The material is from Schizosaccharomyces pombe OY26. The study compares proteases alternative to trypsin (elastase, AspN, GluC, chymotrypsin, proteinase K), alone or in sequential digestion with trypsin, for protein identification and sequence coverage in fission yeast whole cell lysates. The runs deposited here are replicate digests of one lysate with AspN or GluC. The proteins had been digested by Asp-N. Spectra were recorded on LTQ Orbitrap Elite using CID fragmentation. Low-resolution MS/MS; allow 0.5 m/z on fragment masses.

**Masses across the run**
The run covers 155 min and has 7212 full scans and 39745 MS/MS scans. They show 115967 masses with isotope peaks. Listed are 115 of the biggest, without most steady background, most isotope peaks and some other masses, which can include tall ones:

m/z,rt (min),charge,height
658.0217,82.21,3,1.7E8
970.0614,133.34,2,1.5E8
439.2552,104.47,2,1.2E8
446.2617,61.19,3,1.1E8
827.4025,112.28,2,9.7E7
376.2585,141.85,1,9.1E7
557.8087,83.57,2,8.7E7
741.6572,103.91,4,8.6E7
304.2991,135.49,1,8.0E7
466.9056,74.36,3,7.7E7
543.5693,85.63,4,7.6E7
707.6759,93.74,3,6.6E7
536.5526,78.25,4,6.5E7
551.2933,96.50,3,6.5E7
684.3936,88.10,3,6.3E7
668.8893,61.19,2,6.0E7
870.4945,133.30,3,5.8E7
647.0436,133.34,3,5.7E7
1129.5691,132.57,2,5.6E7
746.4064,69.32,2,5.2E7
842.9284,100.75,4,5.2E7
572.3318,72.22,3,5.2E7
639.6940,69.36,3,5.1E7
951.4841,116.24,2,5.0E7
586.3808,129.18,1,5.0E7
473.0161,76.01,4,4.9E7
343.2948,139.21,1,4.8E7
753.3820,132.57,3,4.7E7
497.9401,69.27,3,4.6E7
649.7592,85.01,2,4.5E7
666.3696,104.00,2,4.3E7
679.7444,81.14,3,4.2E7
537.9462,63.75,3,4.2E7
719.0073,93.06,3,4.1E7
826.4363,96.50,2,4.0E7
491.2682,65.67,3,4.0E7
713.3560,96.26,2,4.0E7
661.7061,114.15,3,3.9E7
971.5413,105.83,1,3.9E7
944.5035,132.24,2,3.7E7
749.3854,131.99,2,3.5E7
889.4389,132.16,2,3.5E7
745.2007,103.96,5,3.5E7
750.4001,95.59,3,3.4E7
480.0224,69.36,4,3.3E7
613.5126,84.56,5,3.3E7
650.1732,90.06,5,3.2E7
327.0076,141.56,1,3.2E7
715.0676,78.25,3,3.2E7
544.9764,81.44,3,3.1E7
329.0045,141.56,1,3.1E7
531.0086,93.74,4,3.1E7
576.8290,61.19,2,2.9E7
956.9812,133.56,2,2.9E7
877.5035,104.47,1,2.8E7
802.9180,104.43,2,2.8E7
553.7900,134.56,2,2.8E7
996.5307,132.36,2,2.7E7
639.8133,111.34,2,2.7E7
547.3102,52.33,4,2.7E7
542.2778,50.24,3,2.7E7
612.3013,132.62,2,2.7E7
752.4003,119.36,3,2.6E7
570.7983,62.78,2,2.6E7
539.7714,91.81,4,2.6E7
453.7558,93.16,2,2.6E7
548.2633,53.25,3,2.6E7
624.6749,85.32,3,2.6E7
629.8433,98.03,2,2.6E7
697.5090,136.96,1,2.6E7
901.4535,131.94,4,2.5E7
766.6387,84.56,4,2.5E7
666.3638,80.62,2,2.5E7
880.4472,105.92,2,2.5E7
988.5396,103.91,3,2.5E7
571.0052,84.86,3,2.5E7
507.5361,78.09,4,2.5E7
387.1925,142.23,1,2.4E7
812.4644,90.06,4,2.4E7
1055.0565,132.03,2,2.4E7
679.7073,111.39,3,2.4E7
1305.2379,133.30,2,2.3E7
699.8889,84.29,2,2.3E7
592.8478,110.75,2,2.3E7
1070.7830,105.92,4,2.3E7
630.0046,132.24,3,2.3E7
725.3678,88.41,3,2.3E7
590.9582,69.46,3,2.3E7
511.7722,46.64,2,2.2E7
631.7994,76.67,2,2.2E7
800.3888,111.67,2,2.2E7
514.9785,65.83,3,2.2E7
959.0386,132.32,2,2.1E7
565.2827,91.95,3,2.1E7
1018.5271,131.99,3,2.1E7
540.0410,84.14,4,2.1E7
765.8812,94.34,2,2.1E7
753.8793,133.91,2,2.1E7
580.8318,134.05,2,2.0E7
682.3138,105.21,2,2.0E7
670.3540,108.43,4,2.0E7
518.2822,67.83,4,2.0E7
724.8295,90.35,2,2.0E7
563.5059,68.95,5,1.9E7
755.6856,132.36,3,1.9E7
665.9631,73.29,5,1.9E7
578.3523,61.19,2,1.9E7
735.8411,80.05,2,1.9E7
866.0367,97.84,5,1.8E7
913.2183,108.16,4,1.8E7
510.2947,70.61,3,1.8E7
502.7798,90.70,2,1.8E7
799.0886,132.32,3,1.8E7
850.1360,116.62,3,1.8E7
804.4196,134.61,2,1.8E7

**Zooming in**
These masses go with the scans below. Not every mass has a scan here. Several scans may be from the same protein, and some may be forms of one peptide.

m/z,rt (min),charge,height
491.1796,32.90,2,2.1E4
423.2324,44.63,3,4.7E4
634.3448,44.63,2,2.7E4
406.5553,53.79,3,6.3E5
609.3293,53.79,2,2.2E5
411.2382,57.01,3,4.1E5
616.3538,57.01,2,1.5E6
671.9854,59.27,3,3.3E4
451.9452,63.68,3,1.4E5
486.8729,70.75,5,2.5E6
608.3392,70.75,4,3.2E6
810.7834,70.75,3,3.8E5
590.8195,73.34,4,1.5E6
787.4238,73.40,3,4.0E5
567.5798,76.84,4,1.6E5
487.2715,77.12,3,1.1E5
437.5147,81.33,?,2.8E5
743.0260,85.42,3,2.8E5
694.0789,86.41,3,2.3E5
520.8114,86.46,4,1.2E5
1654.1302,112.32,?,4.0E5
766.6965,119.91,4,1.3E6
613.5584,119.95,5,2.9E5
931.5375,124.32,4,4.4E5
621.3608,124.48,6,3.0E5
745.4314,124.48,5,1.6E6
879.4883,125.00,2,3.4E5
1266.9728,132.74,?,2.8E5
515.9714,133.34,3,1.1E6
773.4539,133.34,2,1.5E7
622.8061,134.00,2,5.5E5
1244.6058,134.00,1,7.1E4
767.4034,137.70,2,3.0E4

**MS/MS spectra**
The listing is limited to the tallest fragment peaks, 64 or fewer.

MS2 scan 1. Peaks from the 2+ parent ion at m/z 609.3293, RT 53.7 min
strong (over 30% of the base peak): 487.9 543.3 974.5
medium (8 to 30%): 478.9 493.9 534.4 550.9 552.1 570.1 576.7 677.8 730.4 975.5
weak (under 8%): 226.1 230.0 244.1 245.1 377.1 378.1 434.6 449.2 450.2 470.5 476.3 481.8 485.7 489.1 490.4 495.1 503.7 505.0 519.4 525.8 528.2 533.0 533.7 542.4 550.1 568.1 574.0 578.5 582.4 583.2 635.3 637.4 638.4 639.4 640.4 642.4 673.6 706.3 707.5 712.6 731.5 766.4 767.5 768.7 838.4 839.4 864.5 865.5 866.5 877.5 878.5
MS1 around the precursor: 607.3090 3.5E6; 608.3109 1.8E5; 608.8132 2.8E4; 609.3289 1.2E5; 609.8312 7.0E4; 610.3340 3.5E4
Marked peaks: 226.1 [b2-H2O], 244.1 [b2], 478.9 [y9-H2O^2], 487.9 [y9^2 or b4], 528.2 [b5-NH3], 552.1 [y10^2], 730.4 [y7], 731.5 [y7 13C], 839.4 [b8-H2O], 877.5 [y8], 878.5 [y8 13C], 974.5 [y9], 975.5 [y9 13C]
Leading candidate: DQPFGSPKITK (firm, 99%)
Source protein: Heat shock protein 60, mitochondrial (hsp60, Q09864)

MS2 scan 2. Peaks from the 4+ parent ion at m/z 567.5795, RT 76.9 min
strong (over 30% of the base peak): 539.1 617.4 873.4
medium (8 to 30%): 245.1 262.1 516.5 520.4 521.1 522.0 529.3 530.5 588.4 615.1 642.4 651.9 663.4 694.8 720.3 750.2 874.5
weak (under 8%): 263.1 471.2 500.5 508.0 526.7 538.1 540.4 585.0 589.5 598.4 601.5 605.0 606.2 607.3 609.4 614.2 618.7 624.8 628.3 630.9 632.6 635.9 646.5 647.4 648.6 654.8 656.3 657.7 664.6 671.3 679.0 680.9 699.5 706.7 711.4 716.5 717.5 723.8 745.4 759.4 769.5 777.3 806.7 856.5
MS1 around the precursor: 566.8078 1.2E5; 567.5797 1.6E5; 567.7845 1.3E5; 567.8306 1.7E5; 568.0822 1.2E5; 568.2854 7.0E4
Marked peaks: 520.4 [y9^2], 529.3 [a5], 588.4 [y5], 589.5 [y5 13C], 615.1 [b11^2], 651.9 [y17^3], 656.3 [b6], 663.4 [b12^2], 694.8 [y18^3], 716.5 [y6], 720.3 [b13^2], 750.2 [y13^2], 769.5 [b7], 856.5 [b8]
Leading candidate: DAKIEVISEKDPILQSVRKV (firm, 99%)
Source protein: Nicotinamidase (pnc1, Q9USS0)

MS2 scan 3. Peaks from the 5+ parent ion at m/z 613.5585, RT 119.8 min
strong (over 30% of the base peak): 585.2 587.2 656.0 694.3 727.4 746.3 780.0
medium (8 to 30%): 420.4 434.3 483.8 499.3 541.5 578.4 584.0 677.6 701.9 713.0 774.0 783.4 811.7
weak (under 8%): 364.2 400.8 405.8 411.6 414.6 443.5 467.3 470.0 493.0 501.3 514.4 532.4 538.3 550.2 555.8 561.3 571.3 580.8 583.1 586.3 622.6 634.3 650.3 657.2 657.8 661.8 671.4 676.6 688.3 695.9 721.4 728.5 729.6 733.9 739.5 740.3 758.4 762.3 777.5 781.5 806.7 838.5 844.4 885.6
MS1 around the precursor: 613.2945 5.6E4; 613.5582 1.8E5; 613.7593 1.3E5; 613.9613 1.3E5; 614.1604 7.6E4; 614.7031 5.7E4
Marked peaks: 501.3 [b5], 656.0 [y19^3], 671.4 [y6], 677.6 [y13^2], 694.3 [y20^3], 727.4 [b7 or y21^3], 746.3 [y22^3], 780.0 [y23^3], 885.6 [b9]
Leading candidate: DARASLLTGVDTLARAVSVTLGPKGRNVLI (good, 90%)
Source protein: Heat shock protein 60, mitochondrial (hsp60, Q09864)

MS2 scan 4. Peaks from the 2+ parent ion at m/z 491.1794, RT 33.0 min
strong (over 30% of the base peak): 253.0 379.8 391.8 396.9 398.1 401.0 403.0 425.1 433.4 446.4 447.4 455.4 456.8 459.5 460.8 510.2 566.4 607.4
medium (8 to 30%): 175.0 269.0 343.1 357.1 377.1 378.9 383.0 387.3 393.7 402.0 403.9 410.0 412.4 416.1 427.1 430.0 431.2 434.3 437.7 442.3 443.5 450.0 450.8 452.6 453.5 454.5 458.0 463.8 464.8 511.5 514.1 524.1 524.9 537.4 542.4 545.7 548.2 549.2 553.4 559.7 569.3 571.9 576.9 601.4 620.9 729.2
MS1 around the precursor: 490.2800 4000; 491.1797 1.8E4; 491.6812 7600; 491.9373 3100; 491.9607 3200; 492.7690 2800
Marked peaks: 253.0 [b2], 269.0 [y2], 416.1 [b3], 566.4 [y4], 729.2 [y5]
Leading candidate: DHYC[Carbamidomethyl]HSY (firm, 98%)
Source protein: Endopolyphosphatase (ppn1, Q9C1W8)

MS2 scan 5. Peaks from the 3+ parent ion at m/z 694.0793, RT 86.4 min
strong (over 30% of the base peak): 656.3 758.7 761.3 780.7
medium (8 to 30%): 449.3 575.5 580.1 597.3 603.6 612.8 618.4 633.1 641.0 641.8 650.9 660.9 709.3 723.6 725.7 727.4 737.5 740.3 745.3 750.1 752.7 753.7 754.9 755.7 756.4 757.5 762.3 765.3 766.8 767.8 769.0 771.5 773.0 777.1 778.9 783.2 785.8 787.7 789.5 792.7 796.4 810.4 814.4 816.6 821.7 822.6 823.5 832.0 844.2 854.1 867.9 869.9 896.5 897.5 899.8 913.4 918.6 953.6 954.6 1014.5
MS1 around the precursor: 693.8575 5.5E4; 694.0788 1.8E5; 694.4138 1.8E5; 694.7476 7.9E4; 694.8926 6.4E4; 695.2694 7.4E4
Marked peaks: 727.4 [b7], 796.4 [b8-H2O], 814.4 [b8], 896.5 [y8], 897.5 [y8 13C], 913.4 [b9], 918.6 [b18^2], 953.6 [y9], 954.6 [y9 13C], 1014.5 [b10]
Leading candidate: DTLARAVSVTLGPKGRNVLI (good, 90%)
Source protein: Heat shock protein 60, mitochondrial (hsp60, Q09864)

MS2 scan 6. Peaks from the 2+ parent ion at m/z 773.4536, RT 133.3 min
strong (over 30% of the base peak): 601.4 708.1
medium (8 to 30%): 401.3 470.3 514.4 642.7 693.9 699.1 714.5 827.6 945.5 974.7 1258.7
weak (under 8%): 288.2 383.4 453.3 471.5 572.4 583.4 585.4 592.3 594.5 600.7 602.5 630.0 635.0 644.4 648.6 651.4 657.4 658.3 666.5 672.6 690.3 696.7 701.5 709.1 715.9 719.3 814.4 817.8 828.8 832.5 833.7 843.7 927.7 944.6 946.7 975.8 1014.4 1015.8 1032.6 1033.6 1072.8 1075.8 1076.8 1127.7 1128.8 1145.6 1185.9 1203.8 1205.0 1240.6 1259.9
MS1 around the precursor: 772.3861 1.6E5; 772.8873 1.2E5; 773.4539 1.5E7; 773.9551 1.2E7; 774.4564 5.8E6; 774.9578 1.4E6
Marked peaks: 288.2 [y2], 401.3 [y3], 453.3 [b5-H2O], 514.4 [y4], 572.4 [b6], 583.4 [y5-H2O], 601.4 [y5], 666.5 [y12^2], 699.1 [b13-H2O^2], 708.1 [b13^2], 714.5 [y6], 719.3 [b7], 814.4 [b8-H2O], 827.6 [y7], 828.8 [y7 13C], 832.5 [b8], 945.5 [b9], 946.7 [b9 13C], 974.7 [y8], 975.8 [y8 13C], 1032.6 [b10], 1033.6 [b10 13C], 1075.8 [y9], 1076.8 [y9 13C], 1145.6 [b11], 1203.8 [y11], 1258.7 [b12], 1259.9 [b12 13C]
Leading candidate: DVQGATFLLSLLRL (firm, 99%)
Source protein: Isoleucine--tRNA ligase, cytoplasmic (irs1, O13651)

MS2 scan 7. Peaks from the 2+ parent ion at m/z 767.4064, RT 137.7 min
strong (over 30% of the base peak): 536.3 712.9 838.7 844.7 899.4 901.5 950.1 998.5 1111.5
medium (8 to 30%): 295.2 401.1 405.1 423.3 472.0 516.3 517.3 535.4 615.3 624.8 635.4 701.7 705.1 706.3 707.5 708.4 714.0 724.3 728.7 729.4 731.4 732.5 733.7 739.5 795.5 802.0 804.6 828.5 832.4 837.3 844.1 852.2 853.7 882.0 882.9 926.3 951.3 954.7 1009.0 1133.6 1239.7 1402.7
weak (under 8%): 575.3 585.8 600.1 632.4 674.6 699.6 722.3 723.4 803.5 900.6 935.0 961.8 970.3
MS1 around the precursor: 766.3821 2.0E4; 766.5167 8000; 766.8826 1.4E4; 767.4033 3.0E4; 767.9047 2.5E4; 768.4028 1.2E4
Marked peaks: 295.2 [y2], 401.1 [b3], 423.3 [y3], 536.3 [y4], 600.1 [b5], 635.4 [y5], 706.3 [y6], 729.4 [b6], 828.5 [b7], 899.4 [b8], 900.6 [b8 13C], 998.5 [b9], 1111.5 [b10], 1133.6 [y10], 1239.7 [b11], 1402.7 [b12]
Leading candidate: [Acetyl]-MNIAQEVAVLQYL (firm, 99%)
Source protein: Bromodomain-containing protein 1 (bdc1, O74350)

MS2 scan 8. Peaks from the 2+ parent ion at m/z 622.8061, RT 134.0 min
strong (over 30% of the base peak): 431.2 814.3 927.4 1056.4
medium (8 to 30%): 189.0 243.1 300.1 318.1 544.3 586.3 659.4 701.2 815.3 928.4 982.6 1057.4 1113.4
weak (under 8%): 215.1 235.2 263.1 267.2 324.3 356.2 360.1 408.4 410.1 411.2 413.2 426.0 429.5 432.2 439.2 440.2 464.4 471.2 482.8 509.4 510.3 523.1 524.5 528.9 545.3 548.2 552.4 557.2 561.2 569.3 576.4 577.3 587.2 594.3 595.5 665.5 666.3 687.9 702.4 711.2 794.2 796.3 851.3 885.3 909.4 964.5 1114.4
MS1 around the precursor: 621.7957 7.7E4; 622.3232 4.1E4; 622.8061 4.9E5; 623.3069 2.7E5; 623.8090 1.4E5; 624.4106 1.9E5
Marked peaks: 189.0 [y2], 235.2 [a2], 263.1 [b2], 300.1 [y3-H2O], 318.1 [y3], 360.1 [b3], 413.2 [y4-H2O], 431.2 [y4], 432.2 [y4 13C], 439.2 [b4-H2O], 544.3 [y5], 545.3 [y5 13C], 586.3 [b5], 587.2 [b5 13C], 659.4 [y6], 701.2 [b6], 702.4 [b6 13C], 796.3 [b7-H2O], 814.3 [b7], 815.3 [b7 13C], 885.3 [y8], 909.4 [b8-H2O], 927.4 [b8], 928.4 [b8 13C], 964.5 [y9-H2O], 982.6 [y9], 1056.4 [b9], 1057.4 [b9 13C], 1113.4 [b10], 1114.4 [b10 13C]
Leading candidate: DFPPEDILEGL (firm, 99%)
Source protein: Cell polarity protein alp11 (alp11, Q10235)

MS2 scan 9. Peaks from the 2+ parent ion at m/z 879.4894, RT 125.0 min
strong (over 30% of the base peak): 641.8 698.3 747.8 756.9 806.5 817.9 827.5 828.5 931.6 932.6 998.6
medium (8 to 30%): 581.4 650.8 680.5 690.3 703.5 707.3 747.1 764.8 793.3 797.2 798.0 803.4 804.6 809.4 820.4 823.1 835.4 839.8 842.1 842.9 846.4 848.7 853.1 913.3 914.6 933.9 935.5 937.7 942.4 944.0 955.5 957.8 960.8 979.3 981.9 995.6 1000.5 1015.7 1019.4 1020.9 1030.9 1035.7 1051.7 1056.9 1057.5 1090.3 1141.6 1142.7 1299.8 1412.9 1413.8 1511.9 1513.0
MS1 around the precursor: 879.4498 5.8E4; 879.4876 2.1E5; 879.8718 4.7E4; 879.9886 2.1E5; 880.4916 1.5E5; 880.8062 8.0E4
Marked peaks: 690.3 [b6], 803.4 [b7], 827.5 [y8], 828.5 [y8 13C], 931.6 [b8], 932.6 [b8 13C], 955.5 [y9], 1141.6 [b10], 1142.7 [b10 13C], 1299.8 [b12], 1412.9 [b13], 1413.8 [b13 13C], 1511.9 [b14], 1513.0 [b14 13C]
Leading candidate: DLGEFKLQPLGTIVVE (good, 90%)
Source protein: Cell polarity protein alp11 (alp11, Q10235)

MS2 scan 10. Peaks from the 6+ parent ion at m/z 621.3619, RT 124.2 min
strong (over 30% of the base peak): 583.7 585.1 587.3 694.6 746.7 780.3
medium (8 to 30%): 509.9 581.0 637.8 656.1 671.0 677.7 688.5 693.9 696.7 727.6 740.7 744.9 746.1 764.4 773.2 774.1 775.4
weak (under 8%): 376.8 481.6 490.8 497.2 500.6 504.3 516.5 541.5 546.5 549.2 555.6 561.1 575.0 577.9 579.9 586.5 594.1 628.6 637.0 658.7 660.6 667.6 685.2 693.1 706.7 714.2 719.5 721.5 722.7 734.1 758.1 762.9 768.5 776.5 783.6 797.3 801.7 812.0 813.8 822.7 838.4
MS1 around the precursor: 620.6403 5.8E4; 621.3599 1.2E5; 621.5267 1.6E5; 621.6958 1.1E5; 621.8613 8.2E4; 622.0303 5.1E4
Relative to scan 3, this peptide measures about 659.37 Da heavier. The peaks in common include that scan's y13^2, y19^3 and y23^3.
Marked peaks: 504.3 [b4], 581.0 [b11^2], 656.1 [y19^3], 677.7 [y13^2], 693.9 [b13^2], 773.2 [b15^2], 775.4 [b7], 776.5 [b7 13C], 780.3 [y23^3]
Leading candidate: DLKFGVDARASLLTGVDTLARAVSVTLGPKGRNVLI (good, 90%)
Source protein: Heat shock protein 60, mitochondrial (hsp60, Q09864)

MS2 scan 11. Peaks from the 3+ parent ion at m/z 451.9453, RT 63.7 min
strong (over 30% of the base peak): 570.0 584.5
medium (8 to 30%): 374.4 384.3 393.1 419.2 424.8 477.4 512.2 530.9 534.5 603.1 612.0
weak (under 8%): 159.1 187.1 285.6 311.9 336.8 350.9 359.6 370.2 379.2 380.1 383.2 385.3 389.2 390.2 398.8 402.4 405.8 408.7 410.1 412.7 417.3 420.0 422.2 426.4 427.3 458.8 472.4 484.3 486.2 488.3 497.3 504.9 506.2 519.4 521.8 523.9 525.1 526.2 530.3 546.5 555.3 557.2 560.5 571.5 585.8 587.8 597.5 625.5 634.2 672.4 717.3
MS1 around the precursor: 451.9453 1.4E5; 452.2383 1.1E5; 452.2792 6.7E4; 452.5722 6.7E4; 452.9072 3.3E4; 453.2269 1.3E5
Marked peaks: 187.1 [b2], 477.4 [y9^2], 584.5 [y11^2], 603.1 [b12-H2O^2], 612.0 [b12^2]
Leading candidate: SVTLGPKGRNVLI (firm, 99%)
Source protein: Heat shock protein 60, mitochondrial (hsp60, Q09864)

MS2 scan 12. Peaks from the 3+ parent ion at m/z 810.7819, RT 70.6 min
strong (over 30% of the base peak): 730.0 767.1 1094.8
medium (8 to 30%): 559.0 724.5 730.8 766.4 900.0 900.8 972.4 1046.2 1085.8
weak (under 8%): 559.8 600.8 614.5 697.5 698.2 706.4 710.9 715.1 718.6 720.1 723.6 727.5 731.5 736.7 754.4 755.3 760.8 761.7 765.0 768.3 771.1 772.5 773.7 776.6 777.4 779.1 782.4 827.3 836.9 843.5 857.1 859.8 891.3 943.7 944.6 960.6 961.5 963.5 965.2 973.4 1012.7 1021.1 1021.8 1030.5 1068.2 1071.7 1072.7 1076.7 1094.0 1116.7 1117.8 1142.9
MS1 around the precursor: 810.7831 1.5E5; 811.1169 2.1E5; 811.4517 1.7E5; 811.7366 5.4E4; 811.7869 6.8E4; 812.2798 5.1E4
Marked peaks: 559.0 [y11^2], 724.5 [b21^3 or y21-NH3^3], 730.0 [y21^3], 900.0 [y17^2], 960.6 [y9], 961.5 [y9 13C], 972.4 [y19^2], 1071.7 [b10], 1072.7 [b10 13C], 1116.7 [y11], 1117.8 [y11 13C]
Leading candidate: DQPFGSPKITKDGVTVARSVSLK (firm, 99%)
Source protein: Heat shock protein 60, mitochondrial (hsp60, Q09864)

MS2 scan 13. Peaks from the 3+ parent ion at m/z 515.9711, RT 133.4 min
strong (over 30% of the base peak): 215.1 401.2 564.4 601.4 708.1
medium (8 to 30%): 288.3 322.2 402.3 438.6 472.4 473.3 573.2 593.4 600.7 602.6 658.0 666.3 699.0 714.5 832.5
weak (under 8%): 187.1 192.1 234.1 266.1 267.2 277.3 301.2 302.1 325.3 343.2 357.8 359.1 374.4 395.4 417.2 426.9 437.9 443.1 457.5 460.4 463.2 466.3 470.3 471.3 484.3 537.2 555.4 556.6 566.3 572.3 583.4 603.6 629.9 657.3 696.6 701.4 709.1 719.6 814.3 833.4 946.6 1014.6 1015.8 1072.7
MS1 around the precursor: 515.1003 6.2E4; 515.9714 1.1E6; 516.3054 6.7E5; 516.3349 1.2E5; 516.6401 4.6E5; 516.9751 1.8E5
The same neutral mass as scan 6, at another charge and at about the same time. Shared peaks include scan 6's b6, b8, b13^2, y2, y3, y5, y6 and y12^2.
Marked peaks: 187.1 [a2], 215.1 [b2], 288.3 [y2], 301.2 [y5^2], 343.2 [b3], 401.2 [y3], 402.3 [y3 13C], 471.3 [b5], 564.4 [b11-H2O^2], 572.3 [b6], 573.2 [b11^2], 583.4 [y5-H2O], 593.4 [y11-H2O^2], 601.4 [y5], 629.9 [b12^2], 666.3 [y12^2], 699.0 [b13-H2O^2], 708.1 [b13^2], 714.5 [y6], 832.5 [b8], 833.4 [b8 13C]
Leading candidate: DVQGATFLLSLLRL (firm, 99%)
Source protein: Isoleucine--tRNA ligase, cytoplasmic (irs1, O13651)

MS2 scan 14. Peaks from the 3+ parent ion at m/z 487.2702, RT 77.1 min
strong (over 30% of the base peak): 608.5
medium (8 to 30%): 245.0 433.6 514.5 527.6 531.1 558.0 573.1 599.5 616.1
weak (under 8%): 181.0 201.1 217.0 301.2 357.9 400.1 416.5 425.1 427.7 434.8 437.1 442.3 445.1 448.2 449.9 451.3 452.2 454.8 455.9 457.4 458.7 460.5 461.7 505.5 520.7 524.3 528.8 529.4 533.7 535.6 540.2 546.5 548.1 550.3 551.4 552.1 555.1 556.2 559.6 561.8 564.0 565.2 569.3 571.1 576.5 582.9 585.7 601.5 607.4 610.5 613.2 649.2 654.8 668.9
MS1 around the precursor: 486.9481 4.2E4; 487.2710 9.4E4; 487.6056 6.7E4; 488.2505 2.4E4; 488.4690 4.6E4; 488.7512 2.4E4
Marked peaks: 245.0 [b2], 514.5 [y10^2], 558.0 [y11^2], 599.5 [y12-H2O^2], 608.5 [y12^2]
Leading candidate: DETSEALILAKKAA (good, 90%)
Source protein: Probable assembly chaperone of rpl4 (SPBC16D10.01c, Q1MTN8)

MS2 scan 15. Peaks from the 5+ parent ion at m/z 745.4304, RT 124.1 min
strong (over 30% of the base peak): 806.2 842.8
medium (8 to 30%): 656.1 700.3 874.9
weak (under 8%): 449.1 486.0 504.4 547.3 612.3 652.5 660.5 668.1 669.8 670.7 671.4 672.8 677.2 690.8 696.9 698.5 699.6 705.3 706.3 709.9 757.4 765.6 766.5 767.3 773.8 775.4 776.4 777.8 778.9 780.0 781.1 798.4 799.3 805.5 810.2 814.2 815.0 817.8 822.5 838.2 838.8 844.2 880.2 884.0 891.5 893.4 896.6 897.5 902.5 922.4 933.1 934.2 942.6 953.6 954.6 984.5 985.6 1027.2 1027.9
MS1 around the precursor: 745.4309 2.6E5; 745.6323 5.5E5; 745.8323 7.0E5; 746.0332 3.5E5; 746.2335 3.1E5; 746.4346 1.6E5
Same neutral mass as scan 10, at another charge and at about the same time. Shared peaks include scan 10's b4, b7 and y19^3.
Marked peaks: 504.4 [b4], 656.1 [y19^3], 660.5 [b6], 671.4 [y6], 775.4 [b7], 776.4 [b7 13C], 896.6 [y8], 897.5 [y8 13C], 953.6 [y9], 984.5 [b9-H2O], 985.6 [b9-H2O 13C]
Leading candidate: DLKFGVDARASLLTGVDTLARAVSVTLGPKGRNVLI (good, 90%)
Source protein: Heat shock protein 60, mitochondrial (hsp60, Q09864)

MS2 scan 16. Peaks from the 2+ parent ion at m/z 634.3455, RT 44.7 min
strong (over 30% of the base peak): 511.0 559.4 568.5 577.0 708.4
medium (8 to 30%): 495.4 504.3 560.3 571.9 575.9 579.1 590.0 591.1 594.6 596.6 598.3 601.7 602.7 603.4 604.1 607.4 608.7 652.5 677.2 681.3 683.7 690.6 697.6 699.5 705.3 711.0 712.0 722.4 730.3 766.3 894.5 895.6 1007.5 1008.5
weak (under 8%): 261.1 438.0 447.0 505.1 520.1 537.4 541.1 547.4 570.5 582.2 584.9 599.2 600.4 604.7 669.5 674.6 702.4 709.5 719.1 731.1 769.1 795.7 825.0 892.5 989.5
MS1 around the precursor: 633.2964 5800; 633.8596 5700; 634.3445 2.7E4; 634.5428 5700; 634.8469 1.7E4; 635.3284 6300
Marked peaks: 261.1 [y2], 568.5 [b9^2], 577.0 [y9^2], 603.4 [b5], 766.3 [b6 or y6], 894.5 [b7], 895.6 [b7 13C], 989.5 [b8-H2O], 1007.5 [b8], 1008.5 [b8 13C]
Leading candidate: DVRMTYKIKN (firm, 98%)
Source protein: Isoleucine--tRNA ligase, cytoplasmic (irs1, O13651)

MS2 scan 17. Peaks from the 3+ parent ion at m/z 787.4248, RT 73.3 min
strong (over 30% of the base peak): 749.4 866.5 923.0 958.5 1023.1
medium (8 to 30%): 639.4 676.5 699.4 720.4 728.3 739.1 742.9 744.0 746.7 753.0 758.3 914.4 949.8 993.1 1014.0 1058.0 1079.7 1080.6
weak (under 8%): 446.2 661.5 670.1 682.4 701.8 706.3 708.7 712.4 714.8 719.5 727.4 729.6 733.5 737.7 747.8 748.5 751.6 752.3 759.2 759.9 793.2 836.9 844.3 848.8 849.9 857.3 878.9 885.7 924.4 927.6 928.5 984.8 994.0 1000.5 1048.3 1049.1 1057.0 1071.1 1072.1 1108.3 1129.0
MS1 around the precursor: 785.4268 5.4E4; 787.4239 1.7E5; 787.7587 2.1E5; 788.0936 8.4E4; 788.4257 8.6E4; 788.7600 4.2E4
Marked peaks: 446.2 [b4], 639.4 [y17^3], 720.4 [y19^3], 739.1 [b19^3], 749.4 [y13^2 or y20^3], 844.3 [y8], 923.0 [y16^2], 928.5 [b16^2], 958.5 [y17^2], 1000.5 [y9], 1079.7 [y19^2]
Leading candidate: DSNEALFSKVLRRPIEKETGA (good, 90%)
Source protein: Isoleucine--tRNA ligase, cytoplasmic (irs1, O13651)

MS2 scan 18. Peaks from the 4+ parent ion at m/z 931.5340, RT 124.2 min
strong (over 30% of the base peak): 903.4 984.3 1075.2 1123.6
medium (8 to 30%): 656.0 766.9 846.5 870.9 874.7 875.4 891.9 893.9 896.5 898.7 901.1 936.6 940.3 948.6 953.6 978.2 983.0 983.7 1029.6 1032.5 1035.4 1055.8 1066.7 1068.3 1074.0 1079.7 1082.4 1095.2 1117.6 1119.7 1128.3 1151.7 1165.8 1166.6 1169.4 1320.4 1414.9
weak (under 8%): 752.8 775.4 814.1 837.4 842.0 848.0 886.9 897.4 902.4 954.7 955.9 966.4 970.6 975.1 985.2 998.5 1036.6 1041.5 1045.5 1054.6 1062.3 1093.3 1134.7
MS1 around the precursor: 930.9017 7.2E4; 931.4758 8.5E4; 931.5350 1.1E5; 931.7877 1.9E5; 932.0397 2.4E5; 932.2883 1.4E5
Same neutral mass as scan 15, in a different charge state and at about the same time. Shared peaks include scan 15's b7, y8, y9 and y19^3.
Marked peaks: 656.0 [y19^3], 775.4 [b7], 846.5 [b8], 896.5 [y8], 897.4 [y8 13C], 936.6 [y9-NH3], 953.6 [y9], 954.7 [y9 13C], 983.0 [y19^2], 1045.5 [a10], 1066.7 [y10], 1165.8 [y34^3], 1169.4 [y23^2], 1320.4 [b26-H2O^2]
Leading candidate: DLKFGVDARASLLTGVDTLARAVSVTLGPKGRNVLI (good, 90%)
Source protein: Heat shock protein 60, mitochondrial (hsp60, Q09864)

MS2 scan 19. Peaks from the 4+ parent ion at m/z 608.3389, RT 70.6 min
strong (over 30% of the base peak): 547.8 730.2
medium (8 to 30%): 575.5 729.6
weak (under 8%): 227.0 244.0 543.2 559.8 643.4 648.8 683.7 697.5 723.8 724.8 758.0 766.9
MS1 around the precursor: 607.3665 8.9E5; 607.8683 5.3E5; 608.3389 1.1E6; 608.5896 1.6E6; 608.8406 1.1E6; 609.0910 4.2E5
Marked peaks: 244.0 [b2], 575.5 [b17-H2O^3], 697.5 [y20^3], 729.6 [b7 or y21^3]
Leading candidate: DQPFGSPKITKDGVTVARSVSLK (tentative, 60%)
Source protein: Heat shock protein 60, mitochondrial (hsp60, Q09864), if the peptide is right

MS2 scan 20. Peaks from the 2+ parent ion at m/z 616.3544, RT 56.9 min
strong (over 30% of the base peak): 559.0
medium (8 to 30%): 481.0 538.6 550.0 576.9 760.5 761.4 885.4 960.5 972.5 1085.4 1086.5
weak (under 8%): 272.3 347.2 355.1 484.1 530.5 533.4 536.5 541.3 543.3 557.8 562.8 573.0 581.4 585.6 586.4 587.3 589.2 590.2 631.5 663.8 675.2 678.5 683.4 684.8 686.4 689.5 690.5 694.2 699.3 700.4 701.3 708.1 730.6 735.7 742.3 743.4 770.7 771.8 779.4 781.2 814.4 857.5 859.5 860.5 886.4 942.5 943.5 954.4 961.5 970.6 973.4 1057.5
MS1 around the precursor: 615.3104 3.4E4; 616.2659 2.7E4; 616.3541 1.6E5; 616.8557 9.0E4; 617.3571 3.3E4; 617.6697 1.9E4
Marked peaks: 272.3 [b3], 347.2 [y3], 355.1 [b4-H2O], 481.0 [y9^2], 533.4 [y5], 543.3 [b6], 550.0 [y11-H2O^2], 559.0 [y11^2], 689.5 [y6], 699.3 [b7], 742.3 [y7-H2O], 743.4 [y7-NH3], 760.5 [y7], 761.4 [y7 13C], 859.5 [y8], 860.5 [y8 13C], 885.4 [b9], 886.4 [b9 13C], 942.5 [y9-H2O], 954.4 [b10-H2O], 960.5 [y9], 961.5 [y9 13C], 972.5 [b10], 973.4 [b10 13C], 1085.4 [b11], 1086.5 [b11 13C]
Leading candidate: DGVTVARSVSLK (firm, 99%)
Source protein: Heat shock protein 60, mitochondrial (hsp60, Q09864)

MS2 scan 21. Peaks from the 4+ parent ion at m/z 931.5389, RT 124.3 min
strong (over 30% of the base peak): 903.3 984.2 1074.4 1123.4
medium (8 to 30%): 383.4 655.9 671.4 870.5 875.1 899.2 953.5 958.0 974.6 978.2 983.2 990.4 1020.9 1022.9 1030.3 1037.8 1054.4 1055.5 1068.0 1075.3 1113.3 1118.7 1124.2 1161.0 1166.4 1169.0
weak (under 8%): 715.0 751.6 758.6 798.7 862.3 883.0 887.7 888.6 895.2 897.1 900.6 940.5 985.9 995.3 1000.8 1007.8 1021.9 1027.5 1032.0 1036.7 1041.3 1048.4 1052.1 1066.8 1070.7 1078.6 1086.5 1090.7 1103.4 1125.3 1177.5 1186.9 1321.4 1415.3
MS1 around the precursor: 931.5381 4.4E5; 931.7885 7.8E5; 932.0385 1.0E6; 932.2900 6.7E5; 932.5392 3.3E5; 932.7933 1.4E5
Same neutral mass as scan 15, at another charge and at about the same time. Shared peaks include scan 15's y6, y9 and y19^3.
Marked peaks: 655.9 [y19^3], 671.4 [y6], 953.5 [y9], 983.2 [y19^2], 1022.9 [b20^2], 1055.5 [b10-H2O], 1066.8 [y10], 1074.4 [y32^3], 1118.7 [y22^2], 1123.4 [y33^3], 1169.0 [y23^2]
Leading candidate: DLKFGVDARASLLTGVDTLARAVSVTLGPKGRNVLI (good, 90%)
Source protein: Heat shock protein 60, mitochondrial (hsp60, Q09864)

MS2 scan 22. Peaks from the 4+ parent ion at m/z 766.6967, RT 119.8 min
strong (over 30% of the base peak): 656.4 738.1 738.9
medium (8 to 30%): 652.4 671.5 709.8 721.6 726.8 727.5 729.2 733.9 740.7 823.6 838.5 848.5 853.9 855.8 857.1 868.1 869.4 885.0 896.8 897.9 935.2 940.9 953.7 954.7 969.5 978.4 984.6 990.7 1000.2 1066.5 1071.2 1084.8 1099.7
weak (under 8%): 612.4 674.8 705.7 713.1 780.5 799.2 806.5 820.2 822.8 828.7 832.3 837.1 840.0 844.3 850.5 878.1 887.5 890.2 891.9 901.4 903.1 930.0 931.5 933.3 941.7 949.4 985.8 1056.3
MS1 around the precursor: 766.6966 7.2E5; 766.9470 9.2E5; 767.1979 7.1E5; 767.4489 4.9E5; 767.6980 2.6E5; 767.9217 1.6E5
Compared with scan 15, the neutral mass is about 659.36 Da lighter. Shared peaks include that scan's y6, y8 and y9.
Marked peaks: 671.5 [y6], 727.5 [b7], 806.5 [b16^2], 896.8 [y8], 897.9 [y8 13C], 953.7 [y9], 984.6 [b10], 985.8 [b10 13C], 1056.3 [b21^2], 1084.8 [b22^2], 1099.7 [b11]
Leading candidate: DARASLLTGVDTLARAVSVTLGPKGRNVLI (firm, 99%)
Source protein: Heat shock protein 60, mitochondrial (hsp60, Q09864)

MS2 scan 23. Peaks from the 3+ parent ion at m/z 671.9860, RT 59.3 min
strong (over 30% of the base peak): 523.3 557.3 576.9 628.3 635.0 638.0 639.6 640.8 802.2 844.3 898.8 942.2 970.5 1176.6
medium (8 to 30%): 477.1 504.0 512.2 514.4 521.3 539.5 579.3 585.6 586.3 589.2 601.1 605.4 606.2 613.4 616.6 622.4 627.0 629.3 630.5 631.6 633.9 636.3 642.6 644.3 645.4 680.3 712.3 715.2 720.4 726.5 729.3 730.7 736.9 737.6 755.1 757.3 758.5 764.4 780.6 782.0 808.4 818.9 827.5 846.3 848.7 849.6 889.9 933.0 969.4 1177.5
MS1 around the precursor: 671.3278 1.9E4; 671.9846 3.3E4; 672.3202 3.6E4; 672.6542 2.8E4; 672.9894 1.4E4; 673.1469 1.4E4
Marked peaks: 521.3 [b10^2], 557.3 [y16^3], 576.9 [b11-H2O^2], 585.6 [b11^2], 601.1 [b5], 628.3 [b18^3], 715.2 [b6], 736.9 [b14^2], 757.3 [y7], 758.5 [y7 13C], 780.6 [b15^2], 844.3 [y8], 848.7 [b16^2], 898.8 [b17^2], 942.2 [b18^2], 970.5 [b9]
Leading candidate: DTEVRNPSAAESTNSHVSL (firm, 99%)
Source protein: Coiled-coil quantitatively-enriched protein 1 (ccq1, Q10432)

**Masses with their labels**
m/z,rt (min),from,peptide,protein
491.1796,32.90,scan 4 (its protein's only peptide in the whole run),DHYC[Carbamidomethyl]HSY,ppn1 (rests on one peptide)
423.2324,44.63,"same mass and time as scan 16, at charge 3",DVRMTYKIKN,irs1
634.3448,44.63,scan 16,DVRMTYKIKN,irs1
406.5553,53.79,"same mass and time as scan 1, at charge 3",DQPFGSPKITK,hsp60
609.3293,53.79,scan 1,DQPFGSPKITK,hsp60
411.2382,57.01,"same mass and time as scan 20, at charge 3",DGVTVARSVSLK,hsp60
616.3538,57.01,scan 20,DGVTVARSVSLK,hsp60
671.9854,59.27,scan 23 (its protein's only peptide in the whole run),DTEVRNPSAAESTNSHVSL,ccq1 (rests on one peptide)
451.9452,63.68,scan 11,SVTLGPKGRNVLI,hsp60
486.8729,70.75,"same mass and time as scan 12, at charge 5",DQPFGSPKITKDGVTVARSVSLK,hsp60
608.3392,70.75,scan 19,DQPFGSPKITKDGVTVARSVSLK (uncertain),"hsp60, if the peptide is right"
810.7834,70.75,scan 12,DQPFGSPKITKDGVTVARSVSLK,hsp60
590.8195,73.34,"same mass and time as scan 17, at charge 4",DSNEALFSKVLRRPIEKETGA,irs1
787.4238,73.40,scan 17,DSNEALFSKVLRRPIEKETGA,irs1
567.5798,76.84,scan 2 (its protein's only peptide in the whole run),DAKIEVISEKDPILQSVRKV,pnc1 (rests on one peptide)
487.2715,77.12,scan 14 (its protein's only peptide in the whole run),DETSEALILAKKAA,SPBC16D10.01c (rests on one peptide)
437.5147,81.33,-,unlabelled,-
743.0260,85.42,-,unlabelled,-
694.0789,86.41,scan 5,DTLARAVSVTLGPKGRNVLI,hsp60
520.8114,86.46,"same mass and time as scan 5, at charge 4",DTLARAVSVTLGPKGRNVLI,hsp60
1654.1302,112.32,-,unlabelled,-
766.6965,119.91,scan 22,DARASLLTGVDTLARAVSVTLGPKGRNVLI,hsp60
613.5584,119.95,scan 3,DARASLLTGVDTLARAVSVTLGPKGRNVLI,hsp60
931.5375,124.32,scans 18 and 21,DLKFGVDARASLLTGVDTLARAVSVTLGPKGRNVLI,hsp60
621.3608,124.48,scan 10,DLKFGVDARASLLTGVDTLARAVSVTLGPKGRNVLI,hsp60
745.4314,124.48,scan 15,DLKFGVDARASLLTGVDTLARAVSVTLGPKGRNVLI,hsp60
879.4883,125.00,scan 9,DLGEFKLQPLGTIVVE,alp11
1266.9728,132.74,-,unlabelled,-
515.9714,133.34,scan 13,DVQGATFLLSLLRL,irs1
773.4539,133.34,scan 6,DVQGATFLLSLLRL,irs1
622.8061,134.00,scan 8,DFPPEDILEGL,alp11
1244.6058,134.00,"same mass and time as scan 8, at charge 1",DFPPEDILEGL,alp11
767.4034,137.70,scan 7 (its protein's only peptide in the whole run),[Acetyl]-MNIAQEVAVLQYL,bdc1 (rests on one peptide)

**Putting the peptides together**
- Scans 1, 3, 5, 10, 11, 12, 15, 18, 20, 21 and 22: 7 peptides of Heat shock protein 60, mitochondrial (hsp60, Q09864). These scans cover residues 36-94 of its 582 residues. Scan 19 may belong here too.
- Scans 6, 13, 16 and 17: 3 peptides of Isoleucine--tRNA ligase, cytoplasmic (irs1, O13651). These scans cover residues 1000-1009, 1019-1039 and 1051-1064 of its 1064 residues.
- Scans 8 and 9: 2 peptides of Cell polarity protein alp11 (alp11, Q10235). These scans cover residues 67-82 and 224-234 of its 234 residues.